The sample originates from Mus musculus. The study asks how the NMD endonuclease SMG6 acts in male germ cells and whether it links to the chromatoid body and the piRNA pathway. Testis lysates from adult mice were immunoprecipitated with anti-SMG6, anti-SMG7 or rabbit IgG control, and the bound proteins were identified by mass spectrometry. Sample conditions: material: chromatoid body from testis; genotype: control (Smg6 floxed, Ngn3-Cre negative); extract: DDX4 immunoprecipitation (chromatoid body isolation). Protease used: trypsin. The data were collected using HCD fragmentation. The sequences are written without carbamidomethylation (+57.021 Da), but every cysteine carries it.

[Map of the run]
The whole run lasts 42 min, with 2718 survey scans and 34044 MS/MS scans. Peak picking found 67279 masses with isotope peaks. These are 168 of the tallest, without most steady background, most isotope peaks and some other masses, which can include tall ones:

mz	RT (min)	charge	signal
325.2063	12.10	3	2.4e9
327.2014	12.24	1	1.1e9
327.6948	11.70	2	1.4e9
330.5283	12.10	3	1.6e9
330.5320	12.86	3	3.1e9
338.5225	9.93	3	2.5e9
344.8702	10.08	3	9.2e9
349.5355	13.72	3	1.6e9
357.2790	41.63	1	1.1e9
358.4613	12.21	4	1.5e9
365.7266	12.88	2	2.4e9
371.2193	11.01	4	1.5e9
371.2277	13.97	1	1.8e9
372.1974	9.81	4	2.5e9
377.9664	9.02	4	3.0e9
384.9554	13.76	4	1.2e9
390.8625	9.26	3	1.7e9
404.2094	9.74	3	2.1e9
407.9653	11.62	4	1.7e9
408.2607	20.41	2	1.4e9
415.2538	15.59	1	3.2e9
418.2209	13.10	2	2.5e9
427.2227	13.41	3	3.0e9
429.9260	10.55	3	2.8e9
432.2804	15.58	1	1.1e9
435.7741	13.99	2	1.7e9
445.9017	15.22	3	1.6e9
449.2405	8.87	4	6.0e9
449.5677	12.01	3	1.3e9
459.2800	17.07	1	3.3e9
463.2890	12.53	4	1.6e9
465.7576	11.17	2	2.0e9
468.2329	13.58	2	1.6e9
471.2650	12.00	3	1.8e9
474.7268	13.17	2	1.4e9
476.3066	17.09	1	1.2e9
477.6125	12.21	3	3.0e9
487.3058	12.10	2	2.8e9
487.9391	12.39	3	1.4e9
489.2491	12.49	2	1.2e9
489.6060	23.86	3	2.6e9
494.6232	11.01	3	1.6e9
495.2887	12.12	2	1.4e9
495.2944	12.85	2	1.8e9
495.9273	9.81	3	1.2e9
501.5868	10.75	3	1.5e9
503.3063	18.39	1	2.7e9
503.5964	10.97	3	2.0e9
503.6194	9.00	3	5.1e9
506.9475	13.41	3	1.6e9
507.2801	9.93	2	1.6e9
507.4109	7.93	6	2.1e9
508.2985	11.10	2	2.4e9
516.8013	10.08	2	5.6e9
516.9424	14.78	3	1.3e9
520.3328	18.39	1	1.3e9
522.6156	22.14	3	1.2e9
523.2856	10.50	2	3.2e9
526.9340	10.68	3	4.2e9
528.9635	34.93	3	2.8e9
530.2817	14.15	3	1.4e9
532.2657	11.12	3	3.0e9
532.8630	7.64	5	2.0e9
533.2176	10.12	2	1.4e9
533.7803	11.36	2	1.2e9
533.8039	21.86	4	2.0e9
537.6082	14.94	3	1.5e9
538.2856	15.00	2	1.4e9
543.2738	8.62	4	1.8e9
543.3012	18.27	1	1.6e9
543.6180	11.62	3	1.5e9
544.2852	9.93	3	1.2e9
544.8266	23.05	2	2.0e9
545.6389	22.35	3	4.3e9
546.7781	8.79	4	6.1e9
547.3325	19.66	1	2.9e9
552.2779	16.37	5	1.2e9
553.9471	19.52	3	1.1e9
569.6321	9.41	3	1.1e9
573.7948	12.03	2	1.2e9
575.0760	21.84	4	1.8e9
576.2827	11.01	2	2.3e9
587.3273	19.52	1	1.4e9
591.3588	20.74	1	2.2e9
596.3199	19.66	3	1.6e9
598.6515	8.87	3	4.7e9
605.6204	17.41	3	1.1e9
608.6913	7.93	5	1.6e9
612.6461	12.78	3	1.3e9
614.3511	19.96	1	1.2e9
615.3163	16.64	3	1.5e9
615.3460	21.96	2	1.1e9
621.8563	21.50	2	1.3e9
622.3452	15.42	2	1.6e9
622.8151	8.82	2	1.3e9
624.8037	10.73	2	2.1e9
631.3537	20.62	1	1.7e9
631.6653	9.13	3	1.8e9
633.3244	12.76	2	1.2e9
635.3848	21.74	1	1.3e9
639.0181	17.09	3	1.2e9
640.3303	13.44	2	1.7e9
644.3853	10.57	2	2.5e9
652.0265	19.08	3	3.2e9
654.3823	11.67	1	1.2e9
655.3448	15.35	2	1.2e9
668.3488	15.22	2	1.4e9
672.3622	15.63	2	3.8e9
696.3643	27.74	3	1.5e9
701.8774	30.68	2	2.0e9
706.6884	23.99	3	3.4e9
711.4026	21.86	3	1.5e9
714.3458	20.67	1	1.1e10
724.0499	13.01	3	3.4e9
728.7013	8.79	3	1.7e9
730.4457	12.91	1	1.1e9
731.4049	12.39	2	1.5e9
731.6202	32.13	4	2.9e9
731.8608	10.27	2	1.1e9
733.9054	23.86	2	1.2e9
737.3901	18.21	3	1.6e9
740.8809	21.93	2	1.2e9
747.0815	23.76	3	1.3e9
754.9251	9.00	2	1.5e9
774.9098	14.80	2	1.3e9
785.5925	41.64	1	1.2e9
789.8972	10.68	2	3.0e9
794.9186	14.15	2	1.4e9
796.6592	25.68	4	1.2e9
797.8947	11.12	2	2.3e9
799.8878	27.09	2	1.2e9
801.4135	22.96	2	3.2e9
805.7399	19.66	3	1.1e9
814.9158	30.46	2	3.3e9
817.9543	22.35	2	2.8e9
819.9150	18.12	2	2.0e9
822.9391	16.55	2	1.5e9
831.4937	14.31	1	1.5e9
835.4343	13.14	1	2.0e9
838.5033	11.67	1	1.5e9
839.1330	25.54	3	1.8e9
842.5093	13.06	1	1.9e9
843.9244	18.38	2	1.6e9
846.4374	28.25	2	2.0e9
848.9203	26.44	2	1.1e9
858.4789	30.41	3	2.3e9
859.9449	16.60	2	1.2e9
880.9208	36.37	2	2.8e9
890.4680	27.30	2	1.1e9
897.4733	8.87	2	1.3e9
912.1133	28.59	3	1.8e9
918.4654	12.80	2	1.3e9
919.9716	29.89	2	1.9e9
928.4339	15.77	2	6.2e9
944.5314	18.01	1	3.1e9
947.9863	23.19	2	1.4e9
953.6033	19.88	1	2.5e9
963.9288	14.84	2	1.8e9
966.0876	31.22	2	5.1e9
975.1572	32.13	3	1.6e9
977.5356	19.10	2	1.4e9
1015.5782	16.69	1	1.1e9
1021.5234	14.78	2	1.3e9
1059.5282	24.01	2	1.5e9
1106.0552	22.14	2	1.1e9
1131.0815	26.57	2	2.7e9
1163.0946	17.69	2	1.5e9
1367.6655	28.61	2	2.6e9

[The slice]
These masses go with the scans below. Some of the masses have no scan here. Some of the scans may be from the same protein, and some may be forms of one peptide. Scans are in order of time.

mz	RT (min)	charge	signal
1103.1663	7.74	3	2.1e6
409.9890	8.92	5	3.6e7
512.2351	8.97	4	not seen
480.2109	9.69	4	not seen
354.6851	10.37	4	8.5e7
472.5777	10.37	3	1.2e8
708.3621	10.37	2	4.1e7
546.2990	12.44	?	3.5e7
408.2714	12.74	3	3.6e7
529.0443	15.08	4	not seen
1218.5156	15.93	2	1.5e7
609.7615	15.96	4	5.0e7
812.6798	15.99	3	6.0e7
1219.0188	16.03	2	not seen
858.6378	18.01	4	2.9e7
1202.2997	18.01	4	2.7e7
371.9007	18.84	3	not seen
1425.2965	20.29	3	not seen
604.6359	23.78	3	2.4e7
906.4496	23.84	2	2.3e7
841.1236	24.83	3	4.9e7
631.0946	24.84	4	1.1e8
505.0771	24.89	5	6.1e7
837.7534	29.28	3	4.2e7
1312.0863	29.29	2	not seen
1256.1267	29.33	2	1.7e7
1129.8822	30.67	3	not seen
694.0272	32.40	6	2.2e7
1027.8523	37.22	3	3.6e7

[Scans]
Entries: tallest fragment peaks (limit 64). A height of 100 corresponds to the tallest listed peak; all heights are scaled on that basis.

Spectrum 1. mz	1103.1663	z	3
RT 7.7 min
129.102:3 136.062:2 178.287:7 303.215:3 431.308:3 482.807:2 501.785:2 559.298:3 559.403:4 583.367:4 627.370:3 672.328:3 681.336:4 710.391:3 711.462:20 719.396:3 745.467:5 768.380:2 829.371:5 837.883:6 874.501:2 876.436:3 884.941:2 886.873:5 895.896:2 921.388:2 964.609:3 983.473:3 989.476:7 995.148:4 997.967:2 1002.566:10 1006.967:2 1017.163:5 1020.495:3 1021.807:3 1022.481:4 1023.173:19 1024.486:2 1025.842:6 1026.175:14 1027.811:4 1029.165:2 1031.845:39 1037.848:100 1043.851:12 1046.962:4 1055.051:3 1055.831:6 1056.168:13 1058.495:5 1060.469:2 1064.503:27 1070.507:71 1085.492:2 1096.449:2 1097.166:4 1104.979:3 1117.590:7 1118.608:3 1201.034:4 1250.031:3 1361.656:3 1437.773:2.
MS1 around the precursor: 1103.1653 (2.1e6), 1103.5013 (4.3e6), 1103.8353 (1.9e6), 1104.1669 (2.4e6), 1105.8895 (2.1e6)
Ranking: unknown

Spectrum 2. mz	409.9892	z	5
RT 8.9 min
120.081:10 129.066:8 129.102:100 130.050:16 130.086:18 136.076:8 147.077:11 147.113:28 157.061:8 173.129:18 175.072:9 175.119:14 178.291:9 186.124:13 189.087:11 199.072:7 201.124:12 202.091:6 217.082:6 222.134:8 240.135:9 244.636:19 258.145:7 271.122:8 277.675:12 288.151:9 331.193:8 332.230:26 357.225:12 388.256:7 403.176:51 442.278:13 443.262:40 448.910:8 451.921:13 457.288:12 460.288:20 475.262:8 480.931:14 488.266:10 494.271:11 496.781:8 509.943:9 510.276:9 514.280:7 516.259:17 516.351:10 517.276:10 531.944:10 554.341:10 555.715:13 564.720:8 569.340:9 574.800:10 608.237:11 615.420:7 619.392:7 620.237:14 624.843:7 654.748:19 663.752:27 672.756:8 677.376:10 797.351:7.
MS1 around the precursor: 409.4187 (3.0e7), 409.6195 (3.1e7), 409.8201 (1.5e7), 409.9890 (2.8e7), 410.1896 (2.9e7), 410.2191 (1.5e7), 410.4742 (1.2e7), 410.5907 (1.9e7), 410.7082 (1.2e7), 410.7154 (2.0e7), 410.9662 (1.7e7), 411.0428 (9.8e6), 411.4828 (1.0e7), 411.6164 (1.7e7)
Ranking:
  [Acetyl]-SEFKCHHCEESLQGKK | 90%
Peak assignments:
120.081:10 [imm F] 129.066:8 [?] 129.102:100 [y1-H2O+] 130.050:16 [b1+] 130.086:18 [y1-NH3+] 136.076:8 [?] 147.077:11 [?] 147.113:28 [y1+] 157.061:8 [?] 173.129:18 [?] 175.072:9 [?] 175.119:14 [?] 178.291:9 [?] 186.124:13 [?] 189.087:11 [?] 199.072:7 [?] 201.124:12 [?] 202.091:6 [?] 217.082:6 [?] 222.134:8 [y4-NH3++] 240.135:9 [?] 244.636:19 [?] 258.145:7 [?] 271.122:8 [?] 277.675:12 [?] 288.151:9 [?] 331.193:8 [?] 332.230:26 [y3+] 357.225:12 [?] 388.256:7 [?] 403.176:51 [?] 442.278:13 [y4-H2O+] 443.262:40 [y4-NH3+] 448.910:8 [?] 451.921:13 [?] 457.288:12 [?] 460.288:20 [y4+] 475.262:8 [?] 480.931:14 [?] 488.266:10 [?] 494.271:11 [?] 496.781:8 [?] 509.943:9 [?] 510.276:9 [?] 514.280:7 [?] 516.259:17 [?] 516.351:10 [?] 517.276:10 [?] 531.944:10 [?] 554.341:10 [?] 555.715:13 [b8-H2O++] 564.720:8 [b8++] 569.340:9 [?] 574.800:10 [?] 608.237:11 [?] 615.420:7 [?] 619.392:7 [?] 620.237:14 [b9-H2O++] 624.843:7 [?] 654.748:19 [?] 663.752:27 [?] 672.756:8 [?] 677.376:10 [?] 797.351:7 [?].

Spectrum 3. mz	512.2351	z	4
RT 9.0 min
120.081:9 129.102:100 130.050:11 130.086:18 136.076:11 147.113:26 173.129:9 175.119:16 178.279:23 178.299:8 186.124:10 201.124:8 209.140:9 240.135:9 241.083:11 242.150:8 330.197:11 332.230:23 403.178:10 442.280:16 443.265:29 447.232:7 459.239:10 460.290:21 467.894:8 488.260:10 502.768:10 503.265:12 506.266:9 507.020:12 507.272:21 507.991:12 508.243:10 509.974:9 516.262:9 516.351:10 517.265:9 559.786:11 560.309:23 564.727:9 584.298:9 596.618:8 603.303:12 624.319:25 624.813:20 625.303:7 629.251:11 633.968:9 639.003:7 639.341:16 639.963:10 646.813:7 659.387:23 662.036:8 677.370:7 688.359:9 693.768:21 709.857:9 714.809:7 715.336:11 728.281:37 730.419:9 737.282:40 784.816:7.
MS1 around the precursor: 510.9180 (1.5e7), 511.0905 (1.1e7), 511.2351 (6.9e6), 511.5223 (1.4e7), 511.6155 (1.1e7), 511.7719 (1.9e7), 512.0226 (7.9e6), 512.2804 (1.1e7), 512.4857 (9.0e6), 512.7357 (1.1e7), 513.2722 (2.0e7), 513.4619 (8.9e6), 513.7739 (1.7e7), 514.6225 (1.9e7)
The same neutral mass as scan 2, at another charge and at about the same time. The peaks in common include scan 2's b1+, b8++, y1+, y3+ and y4+.
Ranking:
  [Acetyl]-SEFKCHHCEESLQGKK | 99%
Peak assignments:
120.081:9 [imm F] 129.102:100 [y1-H2O+] 130.050:11 [b1+] 130.086:18 [y1-NH3+] 136.076:11 [?] 147.113:26 [y1+] 173.129:9 [?] 175.119:16 [?] 178.279:23 [?] 178.299:8 [?] 186.124:10 [?] 201.124:8 [?] 209.140:9 [?] 240.135:9 [?] 241.083:11 [b2-H2O+] 242.150:8 [?] 330.197:11 [?] 332.230:23 [y3+] 403.178:10 [?] 442.280:16 [y4-H2O+] 443.265:29 [y4-NH3+] 447.232:7 [?] 459.239:10 [?] 460.290:21 [y4+] 467.894:8 [?] 488.260:10 [?] 502.768:10 [?] 503.265:12 [?] 506.266:9 [?] 507.020:12 [?] 507.272:21 [?] 507.991:12 [?] 508.243:10 [?] 509.974:9 [?] 516.262:9 [?] 516.351:10 [?] 517.265:9 [?] 559.786:11 [?] 560.309:23 [?] 564.727:9 [b8++] 584.298:9 [?] 596.618:8 [y14+++] 603.303:12 [?] 624.319:25 [?] 624.813:20 [?] 625.303:7 [?] 629.251:11 [b9++] 633.968:9 [?] 639.003:7 [?] 639.341:16 [?] 639.963:10 [?] 646.813:7 [?] 659.387:23 [?] 662.036:8 [?] 677.370:7 [?] 688.359:9 [?] 693.768:21 [b10++] 709.857:9 [?] 714.809:7 [?] 715.336:11 [?] 728.281:37 [b11-H2O++] 730.419:9 [?] 737.282:40 [b11++] 784.816:7 [b12-H2O++].

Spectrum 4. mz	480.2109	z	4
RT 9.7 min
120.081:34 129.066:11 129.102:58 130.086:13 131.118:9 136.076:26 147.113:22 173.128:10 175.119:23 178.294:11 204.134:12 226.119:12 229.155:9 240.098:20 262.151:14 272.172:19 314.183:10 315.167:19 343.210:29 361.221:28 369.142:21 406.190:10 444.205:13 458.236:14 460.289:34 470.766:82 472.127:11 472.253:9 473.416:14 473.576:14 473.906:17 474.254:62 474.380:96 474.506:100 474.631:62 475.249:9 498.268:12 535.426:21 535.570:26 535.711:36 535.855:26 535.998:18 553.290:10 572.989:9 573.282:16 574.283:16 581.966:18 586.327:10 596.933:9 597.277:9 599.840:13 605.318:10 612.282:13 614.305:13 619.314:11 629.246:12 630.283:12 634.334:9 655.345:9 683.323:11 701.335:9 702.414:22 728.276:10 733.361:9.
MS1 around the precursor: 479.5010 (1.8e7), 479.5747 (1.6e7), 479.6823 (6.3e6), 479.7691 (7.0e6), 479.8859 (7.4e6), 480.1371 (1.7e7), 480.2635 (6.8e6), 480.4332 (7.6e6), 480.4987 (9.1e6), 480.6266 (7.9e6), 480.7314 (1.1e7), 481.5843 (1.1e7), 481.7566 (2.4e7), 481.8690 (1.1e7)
Against scan 3, the neutral mass is about 128.10 Da lighter. Recurring here: scan 3's b9++ and y1+. Moved by the same mass: scan 3's y3+ to 204.134 (y2+ here).
Ranking:
  [Acetyl]-SEFKCHHCEESLQGK | 90%
Peak assignments:
120.081:34 [imm F] 129.066:11 [?] 129.102:58 [y1-H2O+] 130.086:13 [y1-NH3+] 131.118:9 [?] 136.076:26 [?] 147.113:22 [y1+] 173.128:10 [?] 175.119:23 [?] 178.294:11 [?] 204.134:12 [y2+] 226.119:12 [?] 229.155:9 [?] 240.098:20 [?] 262.151:14 [?] 272.172:19 [?] 314.183:10 [y3-H2O+] 315.167:19 [y3-NH3+] 343.210:29 [?] 361.221:28 [?] 369.142:21 [?] 406.190:10 [?] 444.205:13 [?] 458.236:14 [?] 460.289:34 [?] 470.766:82 [?] 472.127:11 [?] 472.253:9 [?] 473.416:14 [?] 473.576:14 [?] 473.906:17 [?] 474.254:62 [?] 474.380:96 [?] 474.506:100 [?] 474.631:62 [?] 475.249:9 [?] 498.268:12 [?] 535.426:21 [?] 535.570:26 [?] 535.711:36 [?] 535.855:26 [?] 535.998:18 [?] 553.290:10 [?] 572.989:9 [?] 573.282:16 [?] 574.283:16 [?] 581.966:18 [?] 586.327:10 [?] 596.933:9 [y14+++] 597.277:9 [?] 599.840:13 [?] 605.318:10 [?] 612.282:13 [?] 614.305:13 [?] 619.314:11 [?] 629.246:12 [b9++] 630.283:12 [?] 634.334:9 [?] 655.345:9 [?] 683.323:11 [?] 701.335:9 [?] 702.414:22 [?] 728.276:10 [b11-H2O++] 733.361:9 [?].

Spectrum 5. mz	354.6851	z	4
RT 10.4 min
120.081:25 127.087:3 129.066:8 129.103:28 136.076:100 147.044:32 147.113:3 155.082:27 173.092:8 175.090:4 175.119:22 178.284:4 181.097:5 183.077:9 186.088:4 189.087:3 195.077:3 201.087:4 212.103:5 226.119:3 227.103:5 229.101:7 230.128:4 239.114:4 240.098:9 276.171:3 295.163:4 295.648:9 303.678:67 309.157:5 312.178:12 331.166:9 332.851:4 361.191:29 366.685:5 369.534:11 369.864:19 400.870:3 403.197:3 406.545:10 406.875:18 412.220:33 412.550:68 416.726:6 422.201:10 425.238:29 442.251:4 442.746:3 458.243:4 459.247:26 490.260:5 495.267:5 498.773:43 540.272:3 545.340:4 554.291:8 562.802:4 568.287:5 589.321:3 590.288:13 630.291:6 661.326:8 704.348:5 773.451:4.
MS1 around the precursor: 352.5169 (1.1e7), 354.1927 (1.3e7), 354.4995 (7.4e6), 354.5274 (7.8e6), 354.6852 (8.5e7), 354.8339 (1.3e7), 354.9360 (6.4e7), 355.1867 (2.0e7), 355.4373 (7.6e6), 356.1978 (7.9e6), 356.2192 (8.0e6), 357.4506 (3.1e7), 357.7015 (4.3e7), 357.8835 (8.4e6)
Ranking:
  YQQFKDFQRR | 99%
Peak assignments:
120.081:25 [imm F] 127.087:3 [?] 129.066:8 [?] 129.103:28 [?] 136.076:100 [imm Y] 147.044:32 [?] 147.113:3 [?] 155.082:27 [?] 173.092:8 [?] 175.090:4 [?] 175.119:22 [y1+] 178.284:4 [?] 181.097:5 [?] 183.077:9 [?] 186.088:4 [?] 189.087:3 [?] 195.077:3 [?] 201.087:4 [?] 212.103:5 [?] 226.119:3 [?] 227.103:5 [?] 229.101:7 [?] 230.128:4 [?] 239.114:4 [?] 240.098:9 [?] 276.171:3 [int(FK)] 295.163:4 [y4-NH3++] 295.648:9 [?] 303.678:67 [y4++] 309.157:5 [?] 312.178:12 [?] 331.166:9 [?] 332.851:4 [y7+++] 361.191:29 [y5++] 366.685:5 [?] 369.534:11 [?] 369.864:19 [?] 400.870:3 [?] 403.197:3 [?] 406.545:10 [?] 406.875:18 [?] 412.220:33 [?] 412.550:68 [?] 416.726:6 [y6-NH3++] 422.201:10 [?] 425.238:29 [y6++] 442.251:4 [y3-NH3+] 442.746:3 [?] 458.243:4 [?] 459.247:26 [?] 490.260:5 [y7-NH3++] 495.267:5 [?] 498.773:43 [y7++] 540.272:3 [?] 545.340:4 [?] 554.291:8 [y8-NH3++] 562.802:4 [y8++] 568.287:5 [?] 589.321:3 [y4-NH3+] 590.288:13 [?] 630.291:6 [?] 661.326:8 [?] 704.348:5 [y5-NH3+] 773.451:4 [?].

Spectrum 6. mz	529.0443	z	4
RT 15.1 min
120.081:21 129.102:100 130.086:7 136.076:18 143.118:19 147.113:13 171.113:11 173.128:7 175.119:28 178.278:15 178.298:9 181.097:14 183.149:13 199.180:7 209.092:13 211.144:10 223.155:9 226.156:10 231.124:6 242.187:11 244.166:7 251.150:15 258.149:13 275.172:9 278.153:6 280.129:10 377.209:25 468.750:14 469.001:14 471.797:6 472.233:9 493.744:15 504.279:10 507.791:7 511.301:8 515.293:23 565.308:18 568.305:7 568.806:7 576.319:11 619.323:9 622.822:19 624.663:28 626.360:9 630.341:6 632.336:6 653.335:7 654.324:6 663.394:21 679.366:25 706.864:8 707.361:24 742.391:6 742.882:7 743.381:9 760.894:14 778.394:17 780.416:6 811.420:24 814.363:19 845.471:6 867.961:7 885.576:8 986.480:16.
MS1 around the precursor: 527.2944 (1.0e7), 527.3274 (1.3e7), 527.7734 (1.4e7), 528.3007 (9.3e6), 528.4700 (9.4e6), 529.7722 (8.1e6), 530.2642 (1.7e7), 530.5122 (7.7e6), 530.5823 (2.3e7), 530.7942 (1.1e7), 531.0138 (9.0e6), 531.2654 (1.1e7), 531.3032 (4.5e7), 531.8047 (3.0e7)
Ranking:
  LKHLTYLDDRPVFPKDR | 99%
Peak assignments:
120.081:21 [imm F] 129.102:100 [?] 130.086:7 [?] 136.076:18 [imm Y] 143.118:19 [?] 147.113:13 [?] 171.113:11 [?] 173.128:7 [?] 175.119:28 [y1+] 178.278:15 [?] 178.298:9 [?] 181.097:14 [?] 183.149:13 [?] 199.180:7 [?] 209.092:13 [?] 211.144:10 [?] 223.155:9 [?] 226.156:10 [?] 231.124:6 [?] 242.187:11 [b2+] 244.166:7 [?] 251.150:15 [?] 258.149:13 [y4++] 275.172:9 [?] 278.153:6 [?] 280.129:10 [?] 377.209:25 [y9+++] 468.750:14 [y15++++] 469.001:14 [y15++++ isotope] 471.797:6 [?] 472.233:9 [?] 493.744:15 [?] 504.279:10 [?] 507.791:7 [y8++] 511.301:8 [?] 515.293:23 [y4+] 565.308:18 [y9++] 568.305:7 [?] 568.806:7 [?] 576.319:11 [?] 619.323:9 [?] 622.822:19 [y10++] 624.663:28 [y15+++] 626.360:9 [?] 630.341:6 [?] 632.336:6 [?] 653.335:7 [?] 654.324:6 [?] 663.394:21 [?] 679.366:25 [y11++] 706.864:8 [?] 707.361:24 [?] 742.391:6 [?] 742.882:7 [?] 743.381:9 [?] 760.894:14 [y12++] 778.394:17 [?] 780.416:6 [?] 811.420:24 [y13++] 814.363:19 [?] 845.471:6 [?] 867.961:7 [y14++] 885.576:8 [?] 986.480:16 [?].

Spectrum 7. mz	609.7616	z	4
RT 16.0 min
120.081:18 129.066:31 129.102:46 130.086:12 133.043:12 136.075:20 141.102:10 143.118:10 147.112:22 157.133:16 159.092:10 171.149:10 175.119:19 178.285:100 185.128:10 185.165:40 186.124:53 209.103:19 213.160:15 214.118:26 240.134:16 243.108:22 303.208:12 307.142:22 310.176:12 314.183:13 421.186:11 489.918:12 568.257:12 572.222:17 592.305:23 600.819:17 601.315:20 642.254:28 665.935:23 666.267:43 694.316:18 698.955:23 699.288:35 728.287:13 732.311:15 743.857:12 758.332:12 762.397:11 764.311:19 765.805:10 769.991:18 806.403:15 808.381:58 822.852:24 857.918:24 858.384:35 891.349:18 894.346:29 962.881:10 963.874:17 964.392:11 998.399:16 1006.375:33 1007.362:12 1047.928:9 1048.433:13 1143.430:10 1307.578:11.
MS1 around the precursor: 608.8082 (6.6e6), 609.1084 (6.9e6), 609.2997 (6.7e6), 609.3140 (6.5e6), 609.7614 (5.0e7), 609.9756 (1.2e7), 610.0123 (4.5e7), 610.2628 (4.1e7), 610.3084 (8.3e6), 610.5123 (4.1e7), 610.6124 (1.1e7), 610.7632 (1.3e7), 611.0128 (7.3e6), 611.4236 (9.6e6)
Ranking:
  GANVVAHEQNSWHDYCFNCK | 99%
Peak assignments:
120.081:18 [imm F] 129.066:31 [b2+] 129.102:46 [y1-H2O+] 130.086:12 [y1-NH3+] 133.043:12 [imm C(cam)] 136.075:20 [imm Y] 141.102:10 [?] 143.118:10 [?] 147.112:22 [y1+] 157.133:16 [?] 159.092:10 [imm W] 171.149:10 [?] 175.119:19 [?] 178.285:100 [?] 185.128:10 [?] 185.165:40 [?] 186.124:53 [?] 209.103:19 [?] 213.160:15 [?] 214.118:26 [?] 240.134:16 [?] 243.108:22 [b3+] 303.208:12 [?] 307.142:22 [y2+] 310.176:12 [?] 314.183:13 [?] 421.186:11 [y3+] 489.918:12 [?] 568.257:12 [y4+] 572.222:17 [y8++] 592.305:23 [?] 600.819:17 [?] 601.315:20 [?] 642.254:28 [y14+++] 665.935:23 [y15+++] 666.267:43 [y15+++ isotope] 694.316:18 [?] 698.955:23 [y16+++] 699.288:35 [y16+++ isotope] 728.287:13 [y5+] 732.311:15 [?] 743.857:12 [?] 758.332:12 [?] 762.397:11 [?] 764.311:19 [?] 765.805:10 [y11++] 769.991:18 [y18+++] 806.403:15 [?] 808.381:58 [?] 822.852:24 [?] 857.918:24 [?] 858.384:35 [?] 891.349:18 [y6+] 894.346:29 [y13++] 962.881:10 [y14++] 963.874:17 [?] 964.392:11 [?] 998.399:16 [y15++] 1006.375:33 [y7+] 1007.362:12 [?] 1047.928:9 [y16++] 1048.433:13 [y16++ isotope] 1143.430:10 [y8+] 1307.578:11 [?].

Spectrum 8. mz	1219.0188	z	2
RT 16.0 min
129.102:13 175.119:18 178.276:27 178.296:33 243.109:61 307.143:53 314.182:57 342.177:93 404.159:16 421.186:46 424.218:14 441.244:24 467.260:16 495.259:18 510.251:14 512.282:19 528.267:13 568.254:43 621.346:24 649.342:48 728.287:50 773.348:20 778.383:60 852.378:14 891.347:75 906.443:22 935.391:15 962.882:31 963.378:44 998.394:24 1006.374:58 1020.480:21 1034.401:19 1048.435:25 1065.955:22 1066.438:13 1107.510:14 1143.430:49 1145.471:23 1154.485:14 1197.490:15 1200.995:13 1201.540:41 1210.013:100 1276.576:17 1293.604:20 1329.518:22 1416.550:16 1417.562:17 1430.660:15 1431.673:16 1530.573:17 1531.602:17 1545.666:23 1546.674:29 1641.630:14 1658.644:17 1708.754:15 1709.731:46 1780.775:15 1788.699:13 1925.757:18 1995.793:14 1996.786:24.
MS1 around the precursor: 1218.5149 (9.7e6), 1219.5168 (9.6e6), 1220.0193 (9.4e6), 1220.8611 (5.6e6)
Ranking:
  GANVVAHEQNSWHDYCFNCK as its M+1 isotope | 99%
Peak assignments:
129.102:13 [y1-H2O+] 175.119:18 [?] 178.276:27 [?] 178.296:33 [?] 243.109:61 [b3+] 307.143:53 [y2+] 314.182:57 [a4+] 342.177:93 [b4+] 404.159:16 [y3-NH3+] 421.186:46 [y3+] 424.218:14 [b5-NH3+] 441.244:24 [b5+] 467.260:16 [?] 495.259:18 [b6-NH3+] 510.251:14 [?] 512.282:19 [b6+] 528.267:13 [?] 568.254:43 [y4+] 621.346:24 [a7+] 649.342:48 [b7+] 728.287:50 [y5+] 773.348:20 [b14++] 778.383:60 [b8+] 852.378:14 [?] 891.347:75 [y6+] 906.443:22 [b9+] 935.391:15 [?] 962.882:31 [y14++] 963.378:44 [y14++ isotope] 998.394:24 [y15++] 1006.374:58 [y7+] 1020.480:21 [b10+] 1034.401:19 [?] 1048.435:25 [?] 1065.955:22 [?] 1066.438:13 [?] 1107.510:14 [b11+] 1143.430:49 [y8+] 1145.471:23 [b19++] 1154.485:14 [y18++] 1197.490:15 [?] 1200.995:13 [?] 1201.540:41 [?] 1210.013:100 [parent-NH3++] 1276.576:17 [b12-NH3+] 1293.604:20 [b12+] 1329.518:22 [y9+] 1416.550:16 [y10+] 1417.562:17 [y10+ isotope] 1430.660:15 [b13+] 1431.673:16 [b13+ isotope] 1530.573:17 [y11+] 1531.602:17 [?] 1545.666:23 [b14+] 1546.674:29 [b14+ isotope] 1641.630:14 [y12-NH3+] 1658.644:17 [y12+] 1708.754:15 [b15+] 1709.731:46 [?] 1780.775:15 [?] 1788.699:13 [?] 1925.757:18 [?] 1995.793:14 [y15+] 1996.786:24 [y15+ isotope].

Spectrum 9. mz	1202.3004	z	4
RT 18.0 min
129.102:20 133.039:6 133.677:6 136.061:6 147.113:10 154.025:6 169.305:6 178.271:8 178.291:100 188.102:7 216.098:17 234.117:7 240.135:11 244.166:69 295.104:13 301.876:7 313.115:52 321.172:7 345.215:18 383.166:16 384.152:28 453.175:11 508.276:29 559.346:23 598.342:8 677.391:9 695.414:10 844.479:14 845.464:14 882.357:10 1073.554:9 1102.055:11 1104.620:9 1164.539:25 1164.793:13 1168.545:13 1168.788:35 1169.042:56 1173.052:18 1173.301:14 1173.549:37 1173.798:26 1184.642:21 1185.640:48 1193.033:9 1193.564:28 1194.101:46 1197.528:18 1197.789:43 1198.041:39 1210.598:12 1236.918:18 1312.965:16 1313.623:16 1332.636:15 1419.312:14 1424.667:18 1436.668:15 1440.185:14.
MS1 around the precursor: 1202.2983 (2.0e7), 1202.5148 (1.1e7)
Ranking: not identified

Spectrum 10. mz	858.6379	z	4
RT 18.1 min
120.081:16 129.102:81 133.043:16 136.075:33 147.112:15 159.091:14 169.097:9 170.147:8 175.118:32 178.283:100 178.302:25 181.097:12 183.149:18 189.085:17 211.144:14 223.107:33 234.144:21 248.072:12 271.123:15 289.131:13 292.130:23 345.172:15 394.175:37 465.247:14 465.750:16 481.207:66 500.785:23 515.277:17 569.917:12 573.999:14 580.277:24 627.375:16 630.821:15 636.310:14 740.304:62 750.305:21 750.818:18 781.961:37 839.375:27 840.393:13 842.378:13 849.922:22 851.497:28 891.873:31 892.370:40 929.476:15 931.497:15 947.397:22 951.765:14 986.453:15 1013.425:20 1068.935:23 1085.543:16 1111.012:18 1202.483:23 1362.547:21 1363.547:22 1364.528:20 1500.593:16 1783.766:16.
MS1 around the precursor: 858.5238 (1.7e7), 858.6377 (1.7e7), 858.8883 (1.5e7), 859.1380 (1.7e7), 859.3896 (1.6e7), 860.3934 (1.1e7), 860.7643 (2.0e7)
Ranking:
  CKKPITSGGVSYQDQPWHSECFVCVSCSK | 99%
Peak assignments:
120.081:16 [imm F] 129.102:81 [y1-H2O+] 133.043:16 [a1+] 136.075:33 [imm Y] 147.112:15 [y1+] 159.091:14 [imm W] 169.097:9 [?] 170.147:8 [?] 175.118:32 [?] 178.283:100 [?] 178.302:25 [?] 181.097:12 [?] 183.149:18 [int(PI-CO)] 189.085:17 [int(TS)] 211.144:14 [int(PI)] 223.107:33 [?] 234.144:21 [y2+] 248.072:12 [int(SC)] 271.123:15 [b2-H2O+] 289.131:13 [b2+] 292.130:23 [int(YQ)] 345.172:15 [?] 394.175:37 [y3+] 465.247:14 [b9++] 465.750:16 [b9++ isotope] 481.207:66 [y4+] 500.785:23 [?] 515.277:17 [?] 569.917:12 [?] 573.999:14 [?] 580.277:24 [y5+] 627.375:16 [?] 630.821:15 [b12-H2O++] 636.310:14 [?] 740.304:62 [y6+] 750.305:21 [y12++] 750.818:18 [?] 781.961:37 [?] 839.375:27 [y7+] 840.393:13 [?] 842.378:13 [?] 849.922:22 [?] 851.497:28 [?] 891.873:31 [y14++] 892.370:40 [y14++ isotope] 929.476:15 [b9+] 931.497:15 [?] 947.397:22 [y15-NH3++] 951.765:14 [?] 986.453:15 [y8+] 1013.425:20 [y16++] 1068.935:23 [y17-NH3++] 1085.543:16 [?] 1111.012:18 [?] 1202.483:23 [y19++] 1362.547:21 [y11+] 1363.547:22 [y11+ isotope] 1364.528:20 [?] 1500.593:16 [?] 1783.766:16 [?].

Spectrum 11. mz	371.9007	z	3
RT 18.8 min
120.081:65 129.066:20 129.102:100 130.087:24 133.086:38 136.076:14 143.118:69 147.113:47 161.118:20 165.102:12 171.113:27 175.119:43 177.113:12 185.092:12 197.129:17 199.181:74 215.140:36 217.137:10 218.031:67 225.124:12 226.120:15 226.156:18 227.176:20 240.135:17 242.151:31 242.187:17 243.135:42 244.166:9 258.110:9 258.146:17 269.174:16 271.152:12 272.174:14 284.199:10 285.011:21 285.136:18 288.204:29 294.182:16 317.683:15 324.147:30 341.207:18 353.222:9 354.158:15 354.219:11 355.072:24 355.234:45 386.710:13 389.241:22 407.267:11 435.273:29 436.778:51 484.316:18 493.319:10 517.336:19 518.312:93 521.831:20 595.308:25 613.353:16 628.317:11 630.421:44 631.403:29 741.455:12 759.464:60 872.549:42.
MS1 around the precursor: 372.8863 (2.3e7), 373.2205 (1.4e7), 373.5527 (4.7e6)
Ranking:
  AGLLELKIEK | 99%
Peak assignments:
120.081:65 [?] 129.066:20 [b2+] 129.102:100 [y1-H2O+] 130.087:24 [y1-NH3+] 133.086:38 [?] 136.076:14 [?] 143.118:69 [?] 147.113:47 [y1+] 161.118:20 [?] 165.102:12 [?] 171.113:27 [?] 175.119:43 [?] 177.113:12 [?] 185.092:12 [?] 197.129:17 [?] 199.181:74 [?] 215.140:36 [?] 217.137:10 [?] 218.031:67 [?] 225.124:12 [?] 226.120:15 [?] 226.156:18 [?] 227.176:20 [?] 240.135:17 [?] 242.151:31 [b3+] 242.187:17 [?] 243.135:42 [?] 244.166:9 [?] 258.110:9 [?] 258.146:17 [y2-H2O+] 269.174:16 [?] 271.152:12 [?] 272.174:14 [?] 284.199:10 [int(GLL)] 285.011:21 [?] 285.136:18 [?] 288.204:29 [?] 294.182:16 [?] 317.683:15 [?] 324.147:30 [?] 341.207:18 [?] 353.222:9 [?] 354.158:15 [?] 354.219:11 [?] 355.072:24 [?] 355.234:45 [b4+] 386.710:13 [?] 389.241:22 [y3+] 407.267:11 [?] 435.273:29 [?] 436.778:51 [y7++] 484.316:18 [y8-H2O++] 493.319:10 [y8++] 517.336:19 [y4+] 518.312:93 [?] 521.831:20 [y9++] 595.308:25 [?] 613.353:16 [?] 628.317:11 [?] 630.421:44 [y5+] 631.403:29 [?] 741.455:12 [y6-H2O+] 759.464:60 [y6+] 872.549:42 [y7+].

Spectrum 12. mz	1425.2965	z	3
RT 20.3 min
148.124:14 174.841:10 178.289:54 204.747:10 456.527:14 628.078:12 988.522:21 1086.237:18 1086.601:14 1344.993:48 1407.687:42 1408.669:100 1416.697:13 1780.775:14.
Ranking: no reliable match

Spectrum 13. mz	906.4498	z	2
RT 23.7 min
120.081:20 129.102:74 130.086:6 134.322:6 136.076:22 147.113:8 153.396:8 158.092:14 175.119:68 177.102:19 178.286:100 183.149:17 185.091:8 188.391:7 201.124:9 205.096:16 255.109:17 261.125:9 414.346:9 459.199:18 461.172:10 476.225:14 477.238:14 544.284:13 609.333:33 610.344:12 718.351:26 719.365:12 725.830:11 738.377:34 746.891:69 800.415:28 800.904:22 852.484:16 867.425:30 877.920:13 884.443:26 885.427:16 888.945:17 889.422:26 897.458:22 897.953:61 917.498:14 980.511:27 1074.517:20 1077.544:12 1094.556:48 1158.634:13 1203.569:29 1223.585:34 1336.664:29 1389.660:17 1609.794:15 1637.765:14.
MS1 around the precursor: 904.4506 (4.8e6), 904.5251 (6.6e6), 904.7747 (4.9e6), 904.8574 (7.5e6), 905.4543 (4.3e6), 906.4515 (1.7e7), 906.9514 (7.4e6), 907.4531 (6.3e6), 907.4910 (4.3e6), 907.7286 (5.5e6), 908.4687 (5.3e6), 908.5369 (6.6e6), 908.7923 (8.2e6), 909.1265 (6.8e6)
Ranking:
  GFDRIENLEEYTGLR | 99%
Peak assignments:
120.081:20 [imm F] 129.102:74 [?] 130.086:6 [?] 134.322:6 [?] 136.076:22 [imm Y] 147.113:8 [?] 153.396:8 [?] 158.092:14 [y1-NH3+] 175.119:68 [y1+] 177.102:19 [a2+] 178.286:100 [?] 183.149:17 [?] 185.091:8 [?] 188.391:7 [?] 201.124:9 [?] 205.096:16 [b2+] 255.109:17 [?] 261.125:9 [?] 414.346:9 [?] 459.199:18 [b4-NH3+] 461.172:10 [?] 476.225:14 [b4+] 477.238:14 [?] 544.284:13 [?] 609.333:33 [y5+] 610.344:12 [?] 718.351:26 [b6+] 719.365:12 [?] 725.830:11 [b12-NH3++] 738.377:34 [y6+] 746.891:69 [y12++] 800.415:28 [?] 800.904:22 [?] 852.484:16 [?] 867.425:30 [y7+] 877.920:13 [?] 884.443:26 [?] 885.427:16 [?] 888.945:17 [?] 889.422:26 [?] 897.458:22 [parent-H2O++] 897.953:61 [parent-NH3++] 917.498:14 [?] 980.511:27 [y8+] 1074.517:20 [b9+] 1077.544:12 [?] 1094.556:48 [y9+] 1158.634:13 [?] 1203.569:29 [b10+] 1223.585:34 [y10+] 1336.664:29 [y11+] 1389.660:17 [?] 1609.794:15 [a14+] 1637.765:14 [b14+].

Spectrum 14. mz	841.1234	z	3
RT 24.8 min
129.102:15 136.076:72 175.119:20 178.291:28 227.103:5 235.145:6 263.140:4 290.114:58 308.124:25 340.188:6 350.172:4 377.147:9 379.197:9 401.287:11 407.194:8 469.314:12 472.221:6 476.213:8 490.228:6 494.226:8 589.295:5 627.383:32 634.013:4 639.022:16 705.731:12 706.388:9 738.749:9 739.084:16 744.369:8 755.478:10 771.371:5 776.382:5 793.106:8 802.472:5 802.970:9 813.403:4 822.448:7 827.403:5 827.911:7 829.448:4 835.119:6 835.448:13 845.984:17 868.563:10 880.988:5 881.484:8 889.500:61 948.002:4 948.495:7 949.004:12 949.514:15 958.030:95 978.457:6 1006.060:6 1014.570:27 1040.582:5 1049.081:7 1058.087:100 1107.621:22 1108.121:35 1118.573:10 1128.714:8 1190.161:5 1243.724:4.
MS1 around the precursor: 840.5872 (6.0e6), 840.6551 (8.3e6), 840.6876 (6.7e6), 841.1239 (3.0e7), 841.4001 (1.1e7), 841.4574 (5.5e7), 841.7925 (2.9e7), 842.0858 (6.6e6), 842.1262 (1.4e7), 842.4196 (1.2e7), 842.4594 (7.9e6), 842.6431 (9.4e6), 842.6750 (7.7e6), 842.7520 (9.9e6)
Ranking:
  GSYVSIHSSGFRDFLLKPELLR | 99%
Peak assignments:
129.102:15 [?] 136.076:72 [imm Y] 175.119:20 [y1+] 178.291:28 [?] 227.103:5 [int(PE)] 235.145:6 [int(YV-CO)] 263.140:4 [int(YV)] 290.114:58 [b3-H2O+] 308.124:25 [b3+] 340.188:6 [int(PEL)] 350.172:4 [int(SYV)] 377.147:9 [?] 379.197:9 [a4+] 401.287:11 [y3+] 407.194:8 [b4+] 469.314:12 [?] 472.221:6 [?] 476.213:8 [b5-H2O+] 490.228:6 [?] 494.226:8 [b5+] 589.295:5 [b6-H2O+] 627.383:32 [y5+] 634.013:4 [?] 639.022:16 [?] 705.731:12 [?] 706.388:9 [?] 738.749:9 [y19+++] 739.084:16 [y19+++ isotope] 744.369:8 [b7+] 755.478:10 [y6+] 771.371:5 [?] 776.382:5 [?] 793.106:8 [y20+++] 802.472:5 [y13++] 802.970:9 [y13++ isotope] 813.403:4 [?] 822.448:7 [?] 827.403:5 [b15++] 827.911:7 [b15++ isotope] 829.448:4 [?] 835.119:6 [parent-H2O+++] 835.448:13 [parent-NH3+++] 845.984:17 [y14++] 868.563:10 [y7+] 880.988:5 [y15-NH3++] 881.484:8 [y15-NH3++ isotope] 889.500:61 [y15++] 948.002:4 [b17++] 948.495:7 [b17++ isotope] 949.004:12 [b17++ 2nd isotope] 949.514:15 [y16-NH3++] 958.030:95 [y16++] 978.457:6 [?] 1006.060:6 [y17-NH3++] 1014.570:27 [y17++] 1040.582:5 [?] 1049.081:7 [y18-H2O++] 1058.087:100 [y18++] 1107.621:22 [y19++] 1108.121:35 [y19++ isotope] 1118.573:10 [?] 1128.714:8 [y9+] 1190.161:5 [?] 1243.724:4 [y10+].

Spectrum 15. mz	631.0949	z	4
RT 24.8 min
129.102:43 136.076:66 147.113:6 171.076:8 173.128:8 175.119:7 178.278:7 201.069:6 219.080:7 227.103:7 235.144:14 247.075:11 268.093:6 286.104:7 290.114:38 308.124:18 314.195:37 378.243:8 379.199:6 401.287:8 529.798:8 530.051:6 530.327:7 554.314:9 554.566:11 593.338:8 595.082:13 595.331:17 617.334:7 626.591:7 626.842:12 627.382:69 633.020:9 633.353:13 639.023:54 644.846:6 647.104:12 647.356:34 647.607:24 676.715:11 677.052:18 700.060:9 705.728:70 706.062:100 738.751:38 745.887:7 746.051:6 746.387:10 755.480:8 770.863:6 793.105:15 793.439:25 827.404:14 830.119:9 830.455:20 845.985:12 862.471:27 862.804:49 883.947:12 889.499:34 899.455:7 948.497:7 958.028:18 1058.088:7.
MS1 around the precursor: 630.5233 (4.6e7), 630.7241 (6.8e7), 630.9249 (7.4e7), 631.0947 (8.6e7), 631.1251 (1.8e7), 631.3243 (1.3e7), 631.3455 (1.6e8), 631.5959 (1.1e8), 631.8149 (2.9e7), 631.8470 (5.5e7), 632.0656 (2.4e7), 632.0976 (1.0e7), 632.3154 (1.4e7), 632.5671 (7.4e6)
The same neutral mass as scan 14, in a different charge state and at about the same time. Recurring here: scan 14's y5+, y6+, y14++, y15++, y16++, y18++, y19+++ and y20+++.
Ranking:
  GSYVSIHSSGFRDFLLKPELLR | 99%
Peak assignments:
129.102:43 [?] 136.076:66 [imm Y] 147.113:6 [?] 171.076:8 [?] 173.128:8 [?] 175.119:7 [y1+] 178.278:7 [?] 201.069:6 [?] 219.080:7 [?] 227.103:7 [int(PE)] 235.144:14 [?] 247.075:11 [?] 268.093:6 [?] 286.104:7 [?] 290.114:38 [b3-H2O+] 308.124:18 [b3+] 314.195:37 [y5++] 378.243:8 [y6++] 379.199:6 [?] 401.287:8 [y3+] 529.798:8 [?] 530.051:6 [?] 530.327:7 [y4+] 554.314:9 [y19++++] 554.566:11 [y19++++ isotope] 593.338:8 [y15+++] 595.082:13 [y20++++] 595.331:17 [y20++++ isotope] 617.334:7 [?] 626.591:7 [parent-H2O++++] 626.842:12 [parent-NH3++++] 627.382:69 [y5+] 633.020:9 [?] 633.353:13 [?] 639.023:54 [y16+++] 644.846:6 [?] 647.104:12 [?] 647.356:34 [?] 647.607:24 [?] 676.715:11 [y17+++] 677.052:18 [y17+++ isotope] 700.060:9 [?] 705.728:70 [y18+++] 706.062:100 [y18+++ isotope] 738.751:38 [y19+++] 745.887:7 [?] 746.051:6 [?] 746.387:10 [?] 755.480:8 [y6+] 770.863:6 [b14++] 793.105:15 [y20+++] 793.439:25 [y20+++ isotope] 827.404:14 [b15++] 830.119:9 [?] 830.455:20 [?] 845.985:12 [y14++] 862.471:27 [?] 862.804:49 [?] 883.947:12 [b16++] 889.499:34 [y15++] 899.455:7 [?] 948.497:7 [?] 958.028:18 [y16++] 1058.088:7 [y18++].

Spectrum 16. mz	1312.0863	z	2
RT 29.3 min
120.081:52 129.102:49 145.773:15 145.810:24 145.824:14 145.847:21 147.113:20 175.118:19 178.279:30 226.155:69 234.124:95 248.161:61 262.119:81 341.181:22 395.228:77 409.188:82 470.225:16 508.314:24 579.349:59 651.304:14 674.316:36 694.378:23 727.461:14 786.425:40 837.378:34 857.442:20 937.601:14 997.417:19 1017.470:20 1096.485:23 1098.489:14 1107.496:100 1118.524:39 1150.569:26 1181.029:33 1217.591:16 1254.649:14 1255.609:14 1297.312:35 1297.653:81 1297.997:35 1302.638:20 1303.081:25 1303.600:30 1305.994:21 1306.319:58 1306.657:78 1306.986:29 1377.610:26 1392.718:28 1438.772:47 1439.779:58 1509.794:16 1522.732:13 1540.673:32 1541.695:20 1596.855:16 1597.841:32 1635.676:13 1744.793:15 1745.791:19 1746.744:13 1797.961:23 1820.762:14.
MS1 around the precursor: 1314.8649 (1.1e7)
Ranking:
  NFFPKDEGFYCVTCYDALFTK as its M+1 isotope | 99%
Peak assignments:
120.081:52 [imm F] 129.102:49 [y1-H2O+] 145.773:15 [?] 145.810:24 [?] 145.824:14 [?] 145.847:21 [?] 147.113:20 [y1+] 175.118:19 [?] 178.279:30 [?] 226.155:69 [int(PK)] 234.124:95 [a2+] 248.161:61 [y2+] 262.119:81 [b2+] 341.181:22 [int(PKD)] 395.228:77 [y3+] 409.188:82 [b3+] 470.225:16 [int(PKDE)] 508.314:24 [y4+] 579.349:59 [y5+] 651.304:14 [?] 674.316:36 [int(PKDEGF)] 694.378:23 [y6+] 727.461:14 [?] 786.425:40 [?] 837.378:34 [?] 857.442:20 [y7+] 937.601:14 [?] 997.417:19 [?] 1017.470:20 [y8+] 1096.485:23 [?] 1098.489:14 [y18-H2O++] 1107.496:100 [y18++] 1118.524:39 [y9+] 1150.569:26 [?] 1181.029:33 [y19++] 1217.591:16 [y10+] 1254.649:14 [?] 1255.609:14 [?] 1297.312:35 [?] 1297.653:81 [?] 1297.997:35 [?] 1302.638:20 [?] 1303.081:25 [parent-NH3++] 1303.600:30 [?] 1305.994:21 [?] 1306.319:58 [?] 1306.657:78 [?] 1306.986:29 [?] 1377.610:26 [y11+] 1392.718:28 [?] 1438.772:47 [?] 1439.779:58 [?] 1509.794:16 [?] 1522.732:13 [?] 1540.673:32 [y12+] 1541.695:20 [?] 1596.855:16 [?] 1597.841:32 [?] 1635.676:13 [?] 1744.793:15 [?] 1745.791:19 [?] 1746.744:13 [?] 1797.961:23 [?] 1820.762:14 [?].

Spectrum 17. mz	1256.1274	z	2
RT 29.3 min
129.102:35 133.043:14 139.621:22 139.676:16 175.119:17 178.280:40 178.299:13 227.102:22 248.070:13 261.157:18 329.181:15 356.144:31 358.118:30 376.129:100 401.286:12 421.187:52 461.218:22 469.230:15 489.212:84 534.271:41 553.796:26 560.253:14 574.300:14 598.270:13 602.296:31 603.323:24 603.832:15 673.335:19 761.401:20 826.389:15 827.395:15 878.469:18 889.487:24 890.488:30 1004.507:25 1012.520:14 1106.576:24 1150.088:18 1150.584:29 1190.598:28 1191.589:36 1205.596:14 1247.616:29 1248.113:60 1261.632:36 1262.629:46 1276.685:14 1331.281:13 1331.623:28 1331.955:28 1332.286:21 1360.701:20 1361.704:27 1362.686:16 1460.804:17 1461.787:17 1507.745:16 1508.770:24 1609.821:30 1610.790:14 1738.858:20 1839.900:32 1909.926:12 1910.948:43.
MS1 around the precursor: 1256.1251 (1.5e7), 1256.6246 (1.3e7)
Ranking:
  CSQLLATETFVAWDKNILCNK | 99%
Peak assignments:
129.102:35 [y1-H2O+] 133.043:14 [a1+] 139.621:22 [?] 139.676:16 [?] 175.119:17 [?] 178.280:40 [?] 178.299:13 [?] 227.102:22 [?] 248.070:13 [b2+] 261.157:18 [y2+] 329.181:15 [int(SQL)] 356.144:31 [?] 358.118:30 [b3-H2O+] 376.129:100 [b3+] 401.286:12 [?] 421.187:52 [y3+] 461.218:22 [a4+] 469.230:15 [?] 489.212:84 [b4+] 534.271:41 [y4+] 553.796:26 [?] 560.253:14 [?] 574.300:14 [a5+] 598.270:13 [?] 602.296:31 [b5+] 603.323:24 [?] 603.832:15 [?] 673.335:19 [b6+] 761.401:20 [y6+] 826.389:15 [?] 827.395:15 [?] 878.469:18 [?] 889.487:24 [y7+] 890.488:30 [?] 1004.507:25 [y8+] 1012.520:14 [?] 1106.576:24 [?] 1150.088:18 [?] 1150.584:29 [?] 1190.598:28 [y9+] 1191.589:36 [?] 1205.596:14 [?] 1247.616:29 [parent-NH3++] 1248.113:60 [parent-NH3++ isotope] 1261.632:36 [y10+] 1262.629:46 [y10+ isotope] 1276.685:14 [?] 1331.281:13 [?] 1331.623:28 [?] 1331.955:28 [?] 1332.286:21 [?] 1360.701:20 [y11+] 1361.704:27 [y11+ isotope] 1362.686:16 [?] 1460.804:17 [?] 1461.787:17 [?] 1507.745:16 [b13+] 1508.770:24 [?] 1609.821:30 [?] 1610.790:14 [?] 1738.858:20 [?] 1839.900:32 [?] 1909.926:12 [y16+] 1910.948:43 [?].

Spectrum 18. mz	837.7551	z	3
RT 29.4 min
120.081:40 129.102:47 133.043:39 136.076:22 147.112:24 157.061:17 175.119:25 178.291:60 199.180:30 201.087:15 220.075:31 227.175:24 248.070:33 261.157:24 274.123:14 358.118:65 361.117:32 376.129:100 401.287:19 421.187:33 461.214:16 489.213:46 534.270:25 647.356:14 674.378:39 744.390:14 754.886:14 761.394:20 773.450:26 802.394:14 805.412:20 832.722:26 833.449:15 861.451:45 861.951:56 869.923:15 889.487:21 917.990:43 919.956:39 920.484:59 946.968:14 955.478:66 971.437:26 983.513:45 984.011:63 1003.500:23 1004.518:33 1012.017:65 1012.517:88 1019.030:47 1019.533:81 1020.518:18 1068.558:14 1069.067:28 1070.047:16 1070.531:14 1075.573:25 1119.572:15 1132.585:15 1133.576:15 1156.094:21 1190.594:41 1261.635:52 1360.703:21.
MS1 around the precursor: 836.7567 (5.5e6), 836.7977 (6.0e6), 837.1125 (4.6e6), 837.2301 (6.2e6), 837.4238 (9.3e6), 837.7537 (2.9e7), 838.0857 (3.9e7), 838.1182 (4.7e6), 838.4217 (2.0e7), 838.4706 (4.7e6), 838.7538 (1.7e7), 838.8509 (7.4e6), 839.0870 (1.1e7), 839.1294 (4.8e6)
Same neutral mass as scan 17, at another charge and at about the same time. Shared peaks include that scan's y3+, y4+, y6+, y7+, y8+, y9+, y10+ and y11+.
Ranking:
  CSQLLATETFVAWDKNILCNK | 90%
Peak assignments:
120.081:40 [imm F] 129.102:47 [y1-H2O+] 133.043:39 [a1+] 136.076:22 [?] 147.112:24 [y1+] 157.061:17 [?] 175.119:25 [?] 178.291:60 [?] 199.180:30 [int(LL-CO)] 201.087:15 [?] 220.075:31 [a2+] 227.175:24 [int(LL)] 248.070:33 [b2+] 261.157:24 [y2+] 274.123:14 [int(LC)] 358.118:65 [b3-H2O+] 361.117:32 [?] 376.129:100 [b3+] 401.287:19 [?] 421.187:33 [y3+] 461.214:16 [a4+] 489.213:46 [b4+] 534.270:25 [y4+] 647.356:14 [y5+] 674.378:39 [?] 744.390:14 [?] 754.886:14 [?] 761.394:20 [y6+] 773.450:26 [?] 802.394:14 [?] 805.412:20 [?] 832.722:26 [?] 833.449:15 [?] 861.451:45 [?] 861.951:56 [?] 869.923:15 [?] 889.487:21 [y7+] 917.990:43 [?] 919.956:39 [y15++] 920.484:59 [?] 946.968:14 [y16-NH3++] 955.478:66 [y16++] 971.437:26 [?] 983.513:45 [?] 984.011:63 [?] 1003.500:23 [y17-NH3++] 1004.518:33 [y8+] 1012.017:65 [y17++] 1012.517:88 [y17++ isotope] 1019.030:47 [?] 1019.533:81 [?] 1020.518:18 [?] 1068.558:14 [y18++] 1069.067:28 [y18++ isotope] 1070.047:16 [?] 1070.531:14 [?] 1075.573:25 [?] 1119.572:15 [?] 1132.585:15 [y19++] 1133.576:15 [?] 1156.094:21 [?] 1190.594:41 [y9+] 1261.635:52 [y10+] 1360.703:21 [y11+].

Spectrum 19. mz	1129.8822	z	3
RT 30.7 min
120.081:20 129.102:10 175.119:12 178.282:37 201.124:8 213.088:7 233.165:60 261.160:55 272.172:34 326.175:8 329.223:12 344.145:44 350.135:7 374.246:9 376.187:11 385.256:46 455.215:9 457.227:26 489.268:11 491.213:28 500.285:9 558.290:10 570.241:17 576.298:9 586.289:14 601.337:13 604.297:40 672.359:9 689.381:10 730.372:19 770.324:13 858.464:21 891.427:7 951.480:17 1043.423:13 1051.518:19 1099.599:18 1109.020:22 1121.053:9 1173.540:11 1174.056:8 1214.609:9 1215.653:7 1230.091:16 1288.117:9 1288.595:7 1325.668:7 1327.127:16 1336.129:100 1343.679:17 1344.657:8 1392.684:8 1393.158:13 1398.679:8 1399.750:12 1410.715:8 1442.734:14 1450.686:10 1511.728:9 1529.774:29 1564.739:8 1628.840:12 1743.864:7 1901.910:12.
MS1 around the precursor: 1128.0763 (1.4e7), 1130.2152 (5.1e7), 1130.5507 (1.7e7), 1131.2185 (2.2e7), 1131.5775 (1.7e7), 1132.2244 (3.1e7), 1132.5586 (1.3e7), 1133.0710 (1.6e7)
Ranking:
  LFIDDLPDLEDAEGTDVSVEDQIKETDIPR | 99%
Peak assignments:
120.081:20 [imm F] 129.102:10 [?] 175.119:12 [y1+] 178.282:37 [?] 201.124:8 [?] 213.088:7 [int(PD)] 233.165:60 [a2+] 261.160:55 [b2+] 272.172:34 [y2+] 326.175:8 [?] 329.223:12 [?] 344.145:44 [int(IDD)] 350.135:7 [?] 374.246:9 [b3+] 376.187:11 [int(FID)] 385.256:46 [y3+] 455.215:9 [int(PDLE)] 457.227:26 [int(IDDL)] 489.268:11 [b4+] 491.213:28 [int(FIDD)] 500.285:9 [y4+] 558.290:10 [?] 570.241:17 [int(PDLED)] 576.298:9 [a5+] 586.289:14 [b5-H2O+] 601.337:13 [y5+] 604.297:40 [b5+] 672.359:9 [?] 689.381:10 [?] 730.372:19 [y6+] 770.324:13 [?] 858.464:21 [y7+] 891.427:7 [?] 951.480:17 [y17++] 1043.423:13 [?] 1051.518:19 [y19++] 1099.599:18 [y9+] 1109.020:22 [y20++] 1121.053:9 [?] 1173.540:11 [y21++] 1174.056:8 [?] 1214.609:9 [?] 1215.653:7 [?] 1230.091:16 [y22++] 1288.117:9 [?] 1288.595:7 [?] 1325.668:7 [y11-H2O+] 1327.127:16 [y24-H2O++] 1336.129:100 [y24++] 1343.679:17 [y11+] 1344.657:8 [?] 1392.684:8 [y25++] 1393.158:13 [?] 1398.679:8 [?] 1399.750:12 [?] 1410.715:8 [?] 1442.734:14 [y12+] 1450.686:10 [?] 1511.728:9 [?] 1529.774:29 [y13+] 1564.739:8 [?] 1628.840:12 [y14+] 1743.864:7 [y15+] 1901.910:12 [y17+].

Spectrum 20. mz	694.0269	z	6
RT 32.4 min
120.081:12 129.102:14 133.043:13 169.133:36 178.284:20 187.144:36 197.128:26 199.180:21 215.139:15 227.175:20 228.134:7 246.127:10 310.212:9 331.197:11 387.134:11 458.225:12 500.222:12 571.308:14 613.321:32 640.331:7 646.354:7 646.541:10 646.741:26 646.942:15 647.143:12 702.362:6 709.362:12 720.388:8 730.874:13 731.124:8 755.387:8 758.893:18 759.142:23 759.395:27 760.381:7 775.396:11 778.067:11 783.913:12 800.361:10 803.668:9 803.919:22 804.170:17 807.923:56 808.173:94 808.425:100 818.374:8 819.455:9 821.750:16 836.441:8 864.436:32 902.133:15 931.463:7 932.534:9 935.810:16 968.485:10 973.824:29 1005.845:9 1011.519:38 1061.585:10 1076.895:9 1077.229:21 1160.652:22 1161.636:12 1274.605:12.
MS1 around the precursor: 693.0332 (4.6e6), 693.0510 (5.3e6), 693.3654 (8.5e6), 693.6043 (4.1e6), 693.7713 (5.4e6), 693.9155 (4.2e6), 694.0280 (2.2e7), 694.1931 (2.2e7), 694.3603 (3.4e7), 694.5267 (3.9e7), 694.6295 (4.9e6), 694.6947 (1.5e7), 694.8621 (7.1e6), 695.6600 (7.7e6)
Ranking:
  TIENLSCLPVLNTLQMAHNRLETVADIEHLRECLR | 90%
Peak assignments:
120.081:12 [?] 129.102:14 [?] 133.043:13 [imm C(cam)] 169.133:36 [?] 178.284:20 [?] 187.144:36 [a2+] 197.128:26 [b2-H2O+] 199.180:21 [?] 215.139:15 [b2+] 227.175:20 [?] 228.134:7 [?] 246.127:10 [?] 310.212:9 [int(LPV)] 331.197:11 [?] 387.134:11 [?] 458.225:12 [b4+] 500.222:12 [?] 571.308:14 [b5+] 613.321:32 [y9++] 640.331:7 [b6-H2O+] 646.354:7 [?] 646.541:10 [?] 646.741:26 [?] 646.942:15 [?] 647.143:12 [?] 702.362:6 [?] 709.362:12 [?] 720.388:8 [?] 730.874:13 [?] 731.124:8 [?] 755.387:8 [?] 758.893:18 [?] 759.142:23 [?] 759.395:27 [?] 760.381:7 [?] 775.396:11 [?] 778.067:11 [y19+++] 783.913:12 [?] 800.361:10 [b7-H2O+] 803.668:9 [?] 803.919:22 [?] 804.170:17 [?] 807.923:56 [?] 808.173:94 [?] 808.425:100 [?] 818.374:8 [b7+] 819.455:9 [?] 821.750:16 [y20+++] 836.441:8 [?] 864.436:32 [y21+++] 902.133:15 [y22+++] 931.463:7 [b8+] 932.534:9 [?] 935.810:16 [y23+++] 968.485:10 [?] 973.824:29 [y24+++] 1005.845:9 [?] 1011.519:38 [y25+++] 1061.585:10 [?] 1076.895:9 [y27+++] 1077.229:21 [y27+++ isotope] 1160.652:22 [?] 1161.636:12 [?] 1274.605:12 [?].

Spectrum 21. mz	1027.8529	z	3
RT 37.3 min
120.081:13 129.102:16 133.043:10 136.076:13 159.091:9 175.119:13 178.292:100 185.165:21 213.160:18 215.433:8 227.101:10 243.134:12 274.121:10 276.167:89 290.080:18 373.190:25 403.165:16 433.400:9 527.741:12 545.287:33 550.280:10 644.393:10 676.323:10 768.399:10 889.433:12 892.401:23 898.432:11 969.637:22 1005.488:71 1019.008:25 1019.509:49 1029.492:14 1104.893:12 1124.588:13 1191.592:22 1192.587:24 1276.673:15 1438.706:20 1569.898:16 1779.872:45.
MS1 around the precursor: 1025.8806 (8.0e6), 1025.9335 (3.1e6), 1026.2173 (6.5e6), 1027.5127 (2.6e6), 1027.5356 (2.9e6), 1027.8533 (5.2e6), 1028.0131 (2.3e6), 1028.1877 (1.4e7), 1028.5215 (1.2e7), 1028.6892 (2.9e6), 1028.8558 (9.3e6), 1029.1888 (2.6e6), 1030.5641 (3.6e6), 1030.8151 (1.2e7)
Ranking:
  LCVLDLSHNALSDPEILSVLESMPCLR | 90%
Peak assignments:
120.081:13 [?] 129.102:16 [?] 133.043:10 [imm C(cam)] 136.076:13 [?] 159.091:9 [?] 175.119:13 [y1+] 178.292:100 [?] 185.165:21 [?] 213.160:18 [?] 215.433:8 [?] 227.101:10 [?] 243.134:12 [?] 274.121:10 [b2+] 276.167:89 [?] 290.080:18 [?] 373.190:25 [b3+] 403.165:16 [?] 433.400:9 [?] 527.741:12 [?] 545.287:33 [y4+] 550.280:10 [?] 644.393:10 [?] 676.323:10 [y5+] 768.399:10 [?] 889.433:12 [b16++] 892.401:23 [y7+] 898.432:11 [?] 969.637:22 [?] 1005.488:71 [y8+] 1019.008:25 [?] 1019.509:49 [?] 1029.492:14 [?] 1104.893:12 [?] 1124.588:13 [?] 1191.592:22 [y10+] 1192.587:24 [y10+ isotope] 1276.673:15 [?] 1438.706:20 [b13+] 1569.898:16 [?] 1779.872:45 [?].

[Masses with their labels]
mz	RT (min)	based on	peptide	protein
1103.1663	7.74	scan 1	unknown	-
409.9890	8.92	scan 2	[Acetyl]-SEFKCHHCEESLQGKK	Fhl4
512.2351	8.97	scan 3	[Acetyl]-SEFKCHHCEESLQGKK	Fhl4
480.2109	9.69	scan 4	[Acetyl]-SEFKCHHCEESLQGK	Fhl4
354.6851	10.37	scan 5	YQQFKDFQRR	Ddx39b (or a close relative)
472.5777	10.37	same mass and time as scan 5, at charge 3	YQQFKDFQRR	Ddx39b (or a close relative)
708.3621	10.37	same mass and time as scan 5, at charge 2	YQQFKDFQRR	Ddx39b (or a close relative)
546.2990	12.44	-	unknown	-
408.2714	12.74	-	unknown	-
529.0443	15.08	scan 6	LKHLTYLDDRPVFPKDR	Dnaaf1
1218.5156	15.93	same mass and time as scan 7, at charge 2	GANVVAHEQNSWHDYCFNCK	Fhl4
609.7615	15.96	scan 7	GANVVAHEQNSWHDYCFNCK	Fhl4
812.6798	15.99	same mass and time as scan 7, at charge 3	GANVVAHEQNSWHDYCFNCK	Fhl4
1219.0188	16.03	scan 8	GANVVAHEQNSWHDYCFNCK as its M+1 isotope	Fhl4
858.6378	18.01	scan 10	CKKPITSGGVSYQDQPWHSECFVCVSCSK	Fhl4
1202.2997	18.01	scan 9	unknown	-
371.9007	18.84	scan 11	AGLLELKIEK	Tax1bp1
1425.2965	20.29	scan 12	unknown	-
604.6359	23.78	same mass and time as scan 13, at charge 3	GFDRIENLEEYTGLR	Dnaaf1
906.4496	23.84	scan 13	GFDRIENLEEYTGLR	Dnaaf1
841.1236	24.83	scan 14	GSYVSIHSSGFRDFLLKPELLR	Ddx39b (or a close relative)
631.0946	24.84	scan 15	GSYVSIHSSGFRDFLLKPELLR	Ddx39b (or a close relative)
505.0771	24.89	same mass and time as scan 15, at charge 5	GSYVSIHSSGFRDFLLKPELLR	Ddx39b (or a close relative)
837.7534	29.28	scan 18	CSQLLATETFVAWDKNILCNK	Fhl4
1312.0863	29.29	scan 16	NFFPKDEGFYCVTCYDALFTK as its M+1 isotope	Fhl4
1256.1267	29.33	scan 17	CSQLLATETFVAWDKNILCNK	Fhl4
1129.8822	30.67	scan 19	LFIDDLPDLEDAEGTDVSVEDQIKETDIPR	Dnaaf1
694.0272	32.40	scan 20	TIENLSCLPVLNTLQMAHNRLETVADIEHLRECLR	Dnaaf1
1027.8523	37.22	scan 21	LCVLDLSHNALSDPEILSVLESMPCLR	Dnaaf1

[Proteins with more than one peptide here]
- Scans 2, 3, 4, 7, 8, 10, 16, 17 and 18: 6 peptides of Four and a half LIM domains 4 (Fhl4, Q8CDC8). These scans cover residues 2-17, 70-90, 139-159, 164-192 and 233-252 of its 279 residues.
- Scans 5, 14 and 15: 2 peptides of Spliceosome RNA helicase Ddx39b (Ddx39b, Q9Z1N5). These scans cover residues 37-58 and 330-339 of its 428 residues. Each could also come from a close relative.
- Scans 6, 13, 19, 20 and 21: 5 peptides of Dynein axonemal assembly factor 1 (Dnaaf1, Q9D2H9). These scans cover residues 112-126, 181-242, 266-282 and 448-477 of its 634 residues.